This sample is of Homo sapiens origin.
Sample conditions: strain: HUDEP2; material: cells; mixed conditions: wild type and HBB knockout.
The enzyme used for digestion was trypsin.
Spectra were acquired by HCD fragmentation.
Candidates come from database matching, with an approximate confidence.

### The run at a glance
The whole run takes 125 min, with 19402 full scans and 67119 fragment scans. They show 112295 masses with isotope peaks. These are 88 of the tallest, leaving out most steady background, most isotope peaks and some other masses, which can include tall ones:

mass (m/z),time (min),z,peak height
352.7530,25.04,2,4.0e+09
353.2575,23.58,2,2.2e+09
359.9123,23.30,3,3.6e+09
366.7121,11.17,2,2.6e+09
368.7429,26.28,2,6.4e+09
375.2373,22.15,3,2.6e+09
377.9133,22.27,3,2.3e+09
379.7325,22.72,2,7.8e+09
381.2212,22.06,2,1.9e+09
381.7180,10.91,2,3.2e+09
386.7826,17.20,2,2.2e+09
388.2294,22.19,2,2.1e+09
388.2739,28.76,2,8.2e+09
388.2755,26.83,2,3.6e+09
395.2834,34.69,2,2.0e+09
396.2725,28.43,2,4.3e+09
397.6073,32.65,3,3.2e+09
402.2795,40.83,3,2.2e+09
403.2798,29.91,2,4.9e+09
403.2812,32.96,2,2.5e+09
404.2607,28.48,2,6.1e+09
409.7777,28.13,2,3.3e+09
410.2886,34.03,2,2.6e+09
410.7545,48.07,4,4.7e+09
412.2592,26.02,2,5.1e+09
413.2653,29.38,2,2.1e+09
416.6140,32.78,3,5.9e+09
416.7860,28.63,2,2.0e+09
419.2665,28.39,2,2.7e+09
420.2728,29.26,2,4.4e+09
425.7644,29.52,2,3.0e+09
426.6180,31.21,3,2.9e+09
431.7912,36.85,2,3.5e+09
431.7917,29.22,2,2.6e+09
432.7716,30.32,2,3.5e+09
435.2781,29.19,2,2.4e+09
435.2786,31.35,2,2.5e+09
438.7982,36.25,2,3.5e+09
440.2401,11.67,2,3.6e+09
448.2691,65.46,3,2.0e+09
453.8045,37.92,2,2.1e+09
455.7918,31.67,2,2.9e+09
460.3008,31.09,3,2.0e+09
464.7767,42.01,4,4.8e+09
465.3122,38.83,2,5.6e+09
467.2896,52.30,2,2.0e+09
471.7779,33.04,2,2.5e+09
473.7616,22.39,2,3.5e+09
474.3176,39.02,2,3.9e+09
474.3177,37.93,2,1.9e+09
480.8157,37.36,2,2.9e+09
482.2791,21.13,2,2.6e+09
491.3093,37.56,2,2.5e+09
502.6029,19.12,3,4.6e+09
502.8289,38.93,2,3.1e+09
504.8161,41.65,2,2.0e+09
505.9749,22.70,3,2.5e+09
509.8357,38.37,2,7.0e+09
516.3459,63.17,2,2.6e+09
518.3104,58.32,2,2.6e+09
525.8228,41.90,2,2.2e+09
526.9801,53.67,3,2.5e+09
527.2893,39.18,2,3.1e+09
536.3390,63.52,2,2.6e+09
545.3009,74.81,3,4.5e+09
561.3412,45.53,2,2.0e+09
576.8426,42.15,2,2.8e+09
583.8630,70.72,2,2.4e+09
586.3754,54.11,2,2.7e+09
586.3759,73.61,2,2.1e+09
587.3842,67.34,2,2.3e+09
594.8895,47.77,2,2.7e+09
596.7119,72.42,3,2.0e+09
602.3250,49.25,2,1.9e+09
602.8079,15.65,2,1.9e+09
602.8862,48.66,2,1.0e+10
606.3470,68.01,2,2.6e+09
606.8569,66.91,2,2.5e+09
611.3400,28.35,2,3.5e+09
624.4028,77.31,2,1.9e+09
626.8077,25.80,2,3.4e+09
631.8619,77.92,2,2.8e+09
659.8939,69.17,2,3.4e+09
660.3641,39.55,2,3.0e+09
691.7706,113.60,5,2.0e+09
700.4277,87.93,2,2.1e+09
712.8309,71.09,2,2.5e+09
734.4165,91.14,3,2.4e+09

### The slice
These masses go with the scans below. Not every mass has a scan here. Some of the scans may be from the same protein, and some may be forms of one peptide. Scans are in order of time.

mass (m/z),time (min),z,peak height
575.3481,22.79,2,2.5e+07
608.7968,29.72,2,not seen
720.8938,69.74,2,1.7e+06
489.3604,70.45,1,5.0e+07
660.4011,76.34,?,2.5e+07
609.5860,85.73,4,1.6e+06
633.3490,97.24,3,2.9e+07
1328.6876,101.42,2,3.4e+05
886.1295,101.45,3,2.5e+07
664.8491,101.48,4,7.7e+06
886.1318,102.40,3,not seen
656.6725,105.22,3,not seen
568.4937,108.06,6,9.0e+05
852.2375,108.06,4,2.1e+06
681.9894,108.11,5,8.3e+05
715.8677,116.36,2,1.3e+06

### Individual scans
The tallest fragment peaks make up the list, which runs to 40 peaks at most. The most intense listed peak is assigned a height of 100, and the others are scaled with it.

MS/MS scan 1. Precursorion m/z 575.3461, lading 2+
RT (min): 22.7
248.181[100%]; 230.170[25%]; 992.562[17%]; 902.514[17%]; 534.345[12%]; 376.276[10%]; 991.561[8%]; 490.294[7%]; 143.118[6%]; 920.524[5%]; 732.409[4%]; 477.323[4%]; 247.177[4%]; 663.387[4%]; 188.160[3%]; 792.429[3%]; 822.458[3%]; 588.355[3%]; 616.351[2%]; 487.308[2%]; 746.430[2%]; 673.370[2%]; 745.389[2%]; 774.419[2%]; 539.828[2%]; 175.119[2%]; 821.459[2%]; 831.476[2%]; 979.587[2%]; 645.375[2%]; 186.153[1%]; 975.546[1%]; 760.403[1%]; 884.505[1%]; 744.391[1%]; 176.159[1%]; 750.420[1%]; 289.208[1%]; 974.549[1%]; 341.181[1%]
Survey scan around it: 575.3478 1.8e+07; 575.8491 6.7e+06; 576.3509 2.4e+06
Peptide call: [+229.1629]-GSELGTK[+229.1629], weak; alternatively [+229.1629]-DASIGTK[+229.1629], very weak
Another sequence also explains some of the peaks.
Labelled peaks (first sequence):
- 230.170: tag ion
- 376.276: y1
- 477.323: y2
- 534.345: y3
- 588.355: a4
- 616.351: b4
- 645.375: a5
- 673.370: b5
- 746.430: a6
- 774.419: b6

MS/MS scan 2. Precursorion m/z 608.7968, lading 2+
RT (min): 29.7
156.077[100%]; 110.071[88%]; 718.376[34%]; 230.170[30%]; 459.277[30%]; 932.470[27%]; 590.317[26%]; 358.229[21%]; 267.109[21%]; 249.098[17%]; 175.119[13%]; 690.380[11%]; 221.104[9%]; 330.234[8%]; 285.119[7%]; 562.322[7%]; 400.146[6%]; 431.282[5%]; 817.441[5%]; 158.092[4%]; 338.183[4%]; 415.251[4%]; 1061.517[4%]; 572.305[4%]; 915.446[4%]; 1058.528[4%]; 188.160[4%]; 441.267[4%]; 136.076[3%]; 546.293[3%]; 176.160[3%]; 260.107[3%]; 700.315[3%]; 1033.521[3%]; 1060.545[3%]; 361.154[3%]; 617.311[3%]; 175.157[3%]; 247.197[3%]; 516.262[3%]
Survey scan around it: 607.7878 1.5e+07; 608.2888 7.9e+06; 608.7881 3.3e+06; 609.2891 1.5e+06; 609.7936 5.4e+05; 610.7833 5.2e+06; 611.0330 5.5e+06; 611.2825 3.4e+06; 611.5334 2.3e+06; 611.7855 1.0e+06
Peptide call: [+229.1629]-QTMQVDEH, very strong
Labelled peaks:
- 110.071: imm. H
- 156.077: y1
- 230.170: tag ion
- 260.107: internal MQ
- 267.109: y2-H2O
- 285.119: y2
- 330.234: a1
- 358.229: b1
- 361.154: internal TMQ
- 400.146: y3
- 431.282: a2
- 441.267: b2-H2O
- 459.277: b2
- 562.322: a3
- 572.305: b3-H2O
- 590.317: b3
- 690.380: a4
- 718.376: b4
- 817.441: b5
- 915.446: b6-NH3
- 932.470: b6
- 1033.521: a7
- 1061.517: b7

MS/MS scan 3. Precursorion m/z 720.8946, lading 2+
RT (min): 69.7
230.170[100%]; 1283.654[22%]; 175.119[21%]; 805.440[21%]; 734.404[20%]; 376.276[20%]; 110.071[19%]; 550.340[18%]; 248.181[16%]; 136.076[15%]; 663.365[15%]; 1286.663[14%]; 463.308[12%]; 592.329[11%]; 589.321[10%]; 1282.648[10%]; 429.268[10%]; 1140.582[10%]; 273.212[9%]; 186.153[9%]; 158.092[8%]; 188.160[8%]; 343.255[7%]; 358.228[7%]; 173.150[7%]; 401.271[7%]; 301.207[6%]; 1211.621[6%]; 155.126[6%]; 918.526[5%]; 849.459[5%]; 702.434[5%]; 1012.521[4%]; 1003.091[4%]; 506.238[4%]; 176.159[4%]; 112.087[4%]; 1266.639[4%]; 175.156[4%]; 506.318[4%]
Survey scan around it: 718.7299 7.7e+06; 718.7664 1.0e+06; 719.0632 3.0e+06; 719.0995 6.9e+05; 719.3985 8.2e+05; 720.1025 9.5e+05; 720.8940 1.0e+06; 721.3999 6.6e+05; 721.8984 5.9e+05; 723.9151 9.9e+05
Peptide call: [+229.1629]-AGAYAAALQGYR, very strong
Labelled peaks:
- 112.087: imm. R-NH3
- 136.076: imm. Y
- 158.092: y1-NH3
- 175.119: y1
- 230.170: tag ion
- 273.212: a1
- 301.207: b1
- 358.228: b2
- 401.271: a3
- 429.268: b3
- 506.238: y4-NH3
- 592.329: b4
- 663.365: b5
- 734.404: b6
- 805.440: b7
- 849.459: y8
- 918.526: b8
- 1012.521: y9
- 1140.582: y11

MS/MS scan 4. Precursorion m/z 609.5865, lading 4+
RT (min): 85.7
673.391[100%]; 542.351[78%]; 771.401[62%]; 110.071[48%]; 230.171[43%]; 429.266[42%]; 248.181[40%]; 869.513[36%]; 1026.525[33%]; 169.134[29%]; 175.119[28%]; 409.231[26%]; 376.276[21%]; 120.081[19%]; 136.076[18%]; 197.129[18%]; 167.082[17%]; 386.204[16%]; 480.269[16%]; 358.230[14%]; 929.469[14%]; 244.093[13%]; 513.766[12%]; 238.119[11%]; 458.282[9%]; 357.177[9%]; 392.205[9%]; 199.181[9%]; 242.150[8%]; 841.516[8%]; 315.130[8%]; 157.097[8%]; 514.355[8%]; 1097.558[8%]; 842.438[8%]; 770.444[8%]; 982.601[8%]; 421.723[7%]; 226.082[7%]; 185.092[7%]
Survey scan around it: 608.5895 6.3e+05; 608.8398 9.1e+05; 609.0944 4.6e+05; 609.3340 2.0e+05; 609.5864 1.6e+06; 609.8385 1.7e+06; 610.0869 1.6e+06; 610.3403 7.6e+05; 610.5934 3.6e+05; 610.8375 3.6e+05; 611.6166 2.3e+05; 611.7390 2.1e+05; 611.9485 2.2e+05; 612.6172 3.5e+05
Peptide call: [+229.1629]-QALMPVILQDAPSAPGHAPHR, very strong
Labelled peaks:
- 110.071: imm. H
- 157.097: internal PS-CO
- 167.082: internal PS-H2O
- 169.134: internal PV-CO
- 175.119: y1
- 185.092: internal PS
- 197.129: internal PV
- 230.171: tag ion
- 242.150: internal LQ
- 244.093: internal QD
- 315.130: internal QDA
- 357.177: internal LQD
- 358.230: b1
- 386.204: y7²⁺
- 392.205: y3-NH3
- 409.231: y3
- 421.723: y8²⁺
- 429.266: b2
- 480.269: y4
- 513.766: y10²⁺
- 514.355: a3
- 542.351: b3
- 673.391: b4
- 770.444: b5
- 771.401: y7
- 841.516: a6
- 842.438: y8
- 869.513: b6
- 929.469: y9
- 982.601: b7
- 1026.525: y10
- 1097.558: y11

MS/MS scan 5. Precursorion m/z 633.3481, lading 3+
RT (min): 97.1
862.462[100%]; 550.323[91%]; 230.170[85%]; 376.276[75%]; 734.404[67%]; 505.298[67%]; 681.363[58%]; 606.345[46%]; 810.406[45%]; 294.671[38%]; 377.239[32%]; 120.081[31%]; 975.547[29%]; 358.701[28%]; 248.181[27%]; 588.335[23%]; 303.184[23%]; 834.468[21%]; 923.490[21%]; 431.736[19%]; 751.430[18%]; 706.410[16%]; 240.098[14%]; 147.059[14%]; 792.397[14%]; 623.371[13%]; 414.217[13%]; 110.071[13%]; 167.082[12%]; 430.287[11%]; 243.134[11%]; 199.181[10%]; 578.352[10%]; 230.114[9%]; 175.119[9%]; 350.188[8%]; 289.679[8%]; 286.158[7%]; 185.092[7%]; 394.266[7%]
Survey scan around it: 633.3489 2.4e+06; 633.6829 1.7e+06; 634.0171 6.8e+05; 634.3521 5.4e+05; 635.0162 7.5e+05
Peptide call: [+229.1629]-FQTQQLLEMC[+71.0371]K[+229.1629], strong
Labelled peaks:
- 120.081: imm. F
- 230.114: internal QT
- 230.170: tag ion
- 243.134: internal LE
- 376.276: y1
- 377.239: b1
- 505.298: b2
- 550.323: y2
- 578.352: a3
- 588.335: b3-H2O
- 606.345: b3
- 681.363: y3
- 706.410: a4
- 734.404: b4
- 792.397: y4-H2O
- 810.406: y4
- 834.468: a5
- 862.462: b5
- 923.490: y5
- 975.547: b6

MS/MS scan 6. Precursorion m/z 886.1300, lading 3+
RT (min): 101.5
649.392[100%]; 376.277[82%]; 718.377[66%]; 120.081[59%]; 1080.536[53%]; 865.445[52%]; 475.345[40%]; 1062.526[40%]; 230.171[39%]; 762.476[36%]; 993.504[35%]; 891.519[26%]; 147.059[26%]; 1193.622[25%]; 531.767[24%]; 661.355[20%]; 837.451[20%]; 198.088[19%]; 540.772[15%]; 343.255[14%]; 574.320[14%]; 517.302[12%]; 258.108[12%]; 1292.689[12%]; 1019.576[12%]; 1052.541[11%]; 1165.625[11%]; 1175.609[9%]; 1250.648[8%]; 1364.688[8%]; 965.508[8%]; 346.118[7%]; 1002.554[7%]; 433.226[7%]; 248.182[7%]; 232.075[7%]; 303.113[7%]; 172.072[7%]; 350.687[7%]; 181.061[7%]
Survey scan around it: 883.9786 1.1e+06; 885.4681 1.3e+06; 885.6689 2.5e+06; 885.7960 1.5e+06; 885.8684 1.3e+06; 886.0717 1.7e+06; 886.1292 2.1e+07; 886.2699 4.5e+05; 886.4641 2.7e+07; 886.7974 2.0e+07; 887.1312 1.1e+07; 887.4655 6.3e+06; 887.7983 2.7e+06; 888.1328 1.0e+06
Peptide call: [+229.1629]-LC[+71.0371]GSGFQSIVNGC[+71.0371]QEIC[+71.0371]VK[+229.1629], strong
Labelled peaks:
- 120.081: imm. F
- 172.072: internal NG
- 230.171: tag ion
- 232.075: internal C[+71.0371]G
- 258.108: internal QE
- 303.113: internal C[+71.0371]Q
- 343.255: b1
- 346.118: internal NGC[+71.0371]
- 376.277: y1
- 475.345: y2
- 517.302: b2
- 574.320: b3
- 649.392: y3
- 661.355: b4
- 718.377: b5
- 762.476: y4
- 837.451: a6
- 865.445: b6
- 891.519: y5
- 965.508: a7
- 993.504: b7
- 1002.554: y6-NH3
- 1019.576: y6
- 1052.541: a8
- 1062.526: b8-H2O
- 1080.536: b8
- 1165.625: a9
- 1175.609: b9-H2O
- 1193.622: b9
- 1250.648: y8
- 1292.689: b10
- 1364.688: y9

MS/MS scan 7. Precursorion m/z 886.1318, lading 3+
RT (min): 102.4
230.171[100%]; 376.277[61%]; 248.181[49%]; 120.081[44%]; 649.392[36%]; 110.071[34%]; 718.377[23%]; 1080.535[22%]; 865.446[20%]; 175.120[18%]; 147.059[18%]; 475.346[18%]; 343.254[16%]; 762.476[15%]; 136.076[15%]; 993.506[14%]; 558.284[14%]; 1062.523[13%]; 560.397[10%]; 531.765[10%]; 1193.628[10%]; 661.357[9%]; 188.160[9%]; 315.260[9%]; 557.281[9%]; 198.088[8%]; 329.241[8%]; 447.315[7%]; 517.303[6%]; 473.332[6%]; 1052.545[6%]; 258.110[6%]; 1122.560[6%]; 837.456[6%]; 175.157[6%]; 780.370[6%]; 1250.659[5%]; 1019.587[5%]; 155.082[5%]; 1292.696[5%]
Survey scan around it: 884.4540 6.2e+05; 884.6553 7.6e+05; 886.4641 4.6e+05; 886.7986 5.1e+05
Same precursor as scan 6. Recurring here: scan 6's b9, b10, y1, y2, y3, y4, y6 and y8.
Peptide call: [+229.1629]-LC[+71.0371]GSGFQSIVNGC[+71.0371]QEIC[+71.0371]VK[+229.1629], strong
Labelled peaks:
- 120.081: imm. F
- 230.171: tag ion
- 258.110: internal QE
- 315.260: a1
- 343.254: b1
- 376.277: y1
- 475.346: y2
- 517.303: b2
- 649.392: y3
- 661.357: b4
- 718.377: b5
- 762.476: y4
- 837.456: a6
- 865.446: b6
- 993.506: b7
- 1019.587: y6
- 1052.545: a8
- 1062.523: b8-H2O
- 1080.535: b8
- 1193.628: b9
- 1250.659: y8
- 1292.696: b10

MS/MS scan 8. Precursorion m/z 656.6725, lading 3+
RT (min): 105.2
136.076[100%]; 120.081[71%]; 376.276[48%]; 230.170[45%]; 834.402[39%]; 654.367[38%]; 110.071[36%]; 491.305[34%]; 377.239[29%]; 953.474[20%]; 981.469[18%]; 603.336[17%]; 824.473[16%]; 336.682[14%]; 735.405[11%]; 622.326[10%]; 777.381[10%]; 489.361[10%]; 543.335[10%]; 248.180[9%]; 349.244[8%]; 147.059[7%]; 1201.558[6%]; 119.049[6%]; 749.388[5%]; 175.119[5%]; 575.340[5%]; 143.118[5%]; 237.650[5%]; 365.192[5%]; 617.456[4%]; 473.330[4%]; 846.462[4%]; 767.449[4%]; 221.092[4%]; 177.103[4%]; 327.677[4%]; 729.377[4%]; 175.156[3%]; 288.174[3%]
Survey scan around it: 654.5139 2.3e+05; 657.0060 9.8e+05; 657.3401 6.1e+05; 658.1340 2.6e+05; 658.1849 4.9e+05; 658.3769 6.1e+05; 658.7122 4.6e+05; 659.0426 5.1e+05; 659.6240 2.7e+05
Peptide call: [+229.1629]-FPEC[+71.0371]GFYGLYDK[+229.1629], strong
Labelled peaks:
- 120.081: imm. F
- 136.076: imm. Y
- 221.092: internal YG
- 230.170: tag ion
- 349.244: a1
- 376.276: y1
- 377.239: b1
- 491.305: y2
- 575.340: a3
- 603.336: b3
- 654.367: y3
- 749.388: a4
- 767.449: y4
- 777.381: b4
- 824.473: y5
- 834.402: b5
- 953.474: a6
- 981.469: b6
- 1201.558: b8

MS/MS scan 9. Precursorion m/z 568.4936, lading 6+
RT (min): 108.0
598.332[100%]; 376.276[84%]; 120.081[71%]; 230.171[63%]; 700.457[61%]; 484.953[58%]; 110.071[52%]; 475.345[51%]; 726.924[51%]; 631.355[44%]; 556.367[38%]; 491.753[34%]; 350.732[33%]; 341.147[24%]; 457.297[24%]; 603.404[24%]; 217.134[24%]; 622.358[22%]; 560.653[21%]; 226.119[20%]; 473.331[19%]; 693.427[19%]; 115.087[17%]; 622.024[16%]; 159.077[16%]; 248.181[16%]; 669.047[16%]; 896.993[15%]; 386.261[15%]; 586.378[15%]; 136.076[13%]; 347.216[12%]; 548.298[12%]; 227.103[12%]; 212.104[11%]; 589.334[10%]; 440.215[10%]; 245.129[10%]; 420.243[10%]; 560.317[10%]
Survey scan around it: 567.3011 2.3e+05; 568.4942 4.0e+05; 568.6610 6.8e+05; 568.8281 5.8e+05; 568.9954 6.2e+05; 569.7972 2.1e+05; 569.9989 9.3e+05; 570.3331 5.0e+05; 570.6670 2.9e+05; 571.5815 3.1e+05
Peptide call: [+229.1629]-NIVHC[+71.0371]DLK[+229.1629]PENVLLASADPFPQVK[+229.1629], strong
Labelled peaks:
- 110.071: imm. H
- 120.081: imm. F
- 159.077: internal AS
- 217.134: internal PF-CO
- 226.119: internal PQ
- 227.103: internal PE
- 230.171: tag ion
- 245.129: internal PF
- 341.147: internal PEN
- 347.216: b4²⁺
- 350.732: y4²⁺
- 376.276: y1
- 440.215: internal PENV
- 457.297: b2
- 475.345: y2
- 484.953: b8³⁺
- 491.753: b6²⁺
- 548.298: b7²⁺
- 556.367: b3
- 560.317: b10³⁺
- 586.378: y3-NH3
- 598.332: b11³⁺
- 603.404: y3
- 631.355: b12³⁺
- 669.047: b13³⁺
- 693.427: b4
- 700.457: y4
- 726.924: b8²⁺
- 896.993: b11²⁺

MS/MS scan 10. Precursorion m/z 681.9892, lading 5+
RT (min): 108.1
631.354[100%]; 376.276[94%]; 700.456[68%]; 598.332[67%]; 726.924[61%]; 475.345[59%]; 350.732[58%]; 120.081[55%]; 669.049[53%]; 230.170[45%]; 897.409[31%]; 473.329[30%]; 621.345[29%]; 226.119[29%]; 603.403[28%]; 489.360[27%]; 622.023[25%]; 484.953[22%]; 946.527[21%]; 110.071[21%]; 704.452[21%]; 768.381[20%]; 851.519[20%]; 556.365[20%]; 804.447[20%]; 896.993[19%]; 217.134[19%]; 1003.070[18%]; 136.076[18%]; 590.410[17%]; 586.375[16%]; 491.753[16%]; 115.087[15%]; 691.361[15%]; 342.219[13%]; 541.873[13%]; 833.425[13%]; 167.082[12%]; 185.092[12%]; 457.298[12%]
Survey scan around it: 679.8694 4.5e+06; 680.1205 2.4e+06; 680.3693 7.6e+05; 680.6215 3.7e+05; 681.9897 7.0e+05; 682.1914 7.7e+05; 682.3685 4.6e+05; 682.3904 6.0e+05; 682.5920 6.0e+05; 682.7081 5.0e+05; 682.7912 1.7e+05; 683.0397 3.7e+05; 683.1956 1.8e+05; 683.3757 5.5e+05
Same neutral mass as scan 9, in a different charge state and at about the same time. Shared peaks include scan 9's b11³⁺, b12³⁺, b13³⁺, y1, y2, y3, y4 and y4²⁺.
Peptide call: [+229.1629]-NIVHC[+71.0371]DLK[+229.1629]PENVLLASADPFPQVK[+229.1629], strong
Labelled peaks:
- 110.071: imm. H
- 120.081: imm. F
- 226.119: internal PQ
- 230.170: tag ion
- 342.219: y4-NH3²⁺
- 350.732: y4²⁺
- 376.276: y1
- 457.298: b2
- 475.345: y2
- 484.953: b8³⁺
- 491.753: b6²⁺
- 556.365: b3
- 586.375: y3-NH3
- 598.332: b11³⁺
- 603.403: y3
- 631.354: b12³⁺
- 669.049: b13³⁺
- 700.456: y4
- 726.924: b8²⁺
- 896.993: b11²⁺
- 946.527: b12²⁺
- 1003.070: b13²⁺
Likely co-fragmented peptide: [+229.1629]-DYIM[+15.9949]EPSIFNTLK[+229.1629] (3+, m/z 682.37): y2 489.360, y3 590.410, b3 621.345, y4 704.452, b4 768.381, y5 851.519

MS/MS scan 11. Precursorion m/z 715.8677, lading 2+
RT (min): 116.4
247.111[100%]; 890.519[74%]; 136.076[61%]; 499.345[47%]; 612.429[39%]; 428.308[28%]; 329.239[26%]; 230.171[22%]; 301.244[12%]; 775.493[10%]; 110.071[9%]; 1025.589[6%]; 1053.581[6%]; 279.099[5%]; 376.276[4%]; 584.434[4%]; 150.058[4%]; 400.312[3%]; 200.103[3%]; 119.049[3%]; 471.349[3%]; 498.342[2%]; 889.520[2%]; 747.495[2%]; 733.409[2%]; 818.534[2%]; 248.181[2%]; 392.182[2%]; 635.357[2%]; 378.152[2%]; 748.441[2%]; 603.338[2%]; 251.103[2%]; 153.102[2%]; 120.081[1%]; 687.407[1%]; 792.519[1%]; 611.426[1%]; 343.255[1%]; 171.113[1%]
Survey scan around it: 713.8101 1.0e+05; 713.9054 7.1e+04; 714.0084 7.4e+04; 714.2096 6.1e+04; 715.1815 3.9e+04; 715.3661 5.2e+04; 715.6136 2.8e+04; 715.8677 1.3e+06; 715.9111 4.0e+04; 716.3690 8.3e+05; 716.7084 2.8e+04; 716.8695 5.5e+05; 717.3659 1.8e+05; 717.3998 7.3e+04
Peptide call: [+229.1629]-VVALYDYMPM, very strong
Labelled peaks:
- 136.076: imm. Y
- 150.058: y1
- 171.113: internal VA
- 230.171: tag ion
- 247.111: y2
- 251.103: internal YD-CO
- 279.099: internal YD
- 301.244: a1
- 329.239: b1
- 378.152: y3
- 392.182: internal LYD
- 400.312: a2
- 428.308: b2
- 471.349: a3
- 499.345: b3
- 584.434: a4
- 612.429: b4
- 747.495: a5
- 775.493: b5
- 890.519: b6
- 1025.589: a7
- 1053.581: b7

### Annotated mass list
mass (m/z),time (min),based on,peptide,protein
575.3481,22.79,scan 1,[+229.1629]-GSELGTK[+229.1629] (only a guess),-
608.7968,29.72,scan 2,[+229.1629]-QTMQVDEH,ACAA2
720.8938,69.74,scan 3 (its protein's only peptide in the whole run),[+229.1629]-AGAYAAALQGYR,SNX15 (rests on one peptide)
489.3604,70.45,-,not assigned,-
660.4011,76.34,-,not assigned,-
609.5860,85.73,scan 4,[+229.1629]-QALMPVILQDAPSAPGHAPHR,PRKD2
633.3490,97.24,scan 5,[+229.1629]-FQTQQLLEMC[+71.0371]K[+229.1629],BTK
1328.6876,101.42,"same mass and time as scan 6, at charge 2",[+229.1629]-LC[+71.0371]GSGFQSIVNGC[+71.0371]QEIC[+71.0371]VK[+229.1629],ACAA2
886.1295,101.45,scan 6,[+229.1629]-LC[+71.0371]GSGFQSIVNGC[+71.0371]QEIC[+71.0371]VK[+229.1629],ACAA2
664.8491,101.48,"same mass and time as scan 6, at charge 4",[+229.1629]-LC[+71.0371]GSGFQSIVNGC[+71.0371]QEIC[+71.0371]VK[+229.1629],ACAA2
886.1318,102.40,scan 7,[+229.1629]-LC[+71.0371]GSGFQSIVNGC[+71.0371]QEIC[+71.0371]VK[+229.1629],ACAA2
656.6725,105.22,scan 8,[+229.1629]-FPEC[+71.0371]GFYGLYDK[+229.1629],PRKD2
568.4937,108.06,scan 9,[+229.1629]-NIVHC[+71.0371]DLK[+229.1629]PENVLLASADPFPQVK[+229.1629],PRKD2 (or a close relative)
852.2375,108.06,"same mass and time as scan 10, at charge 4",[+229.1629]-NIVHC[+71.0371]DLK[+229.1629]PENVLLASADPFPQVK[+229.1629],PRKD2 (or a close relative)
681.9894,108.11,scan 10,[+229.1629]-NIVHC[+71.0371]DLK[+229.1629]PENVLLASADPFPQVK[+229.1629],PRKD2 (or a close relative)
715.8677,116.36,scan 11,[+229.1629]-VVALYDYMPM,BTK

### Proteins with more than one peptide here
- Scans 2, 6 and 7: 2 peptides of 3-ketoacyl-CoA thiolase, mitochondrial (ACAA2, P42765). These scans cover residues 91-109 and 215-222 of its 397 residues.
- Scans 4, 8, 9 and 10: 3 peptides of Serine/threonine-protein kinase D2 (PRKD2, Q9BZL6). These scans cover residues 81-92, 506-526 and 669-692 of its 878 residues. 1 of the peptides could also come from a close relative.
- Scans 5 and 11: 2 peptides of Tyrosine-protein kinase BTK (BTK, Q06187). These scans cover residues 219-228 and 493-503 of its 659 residues.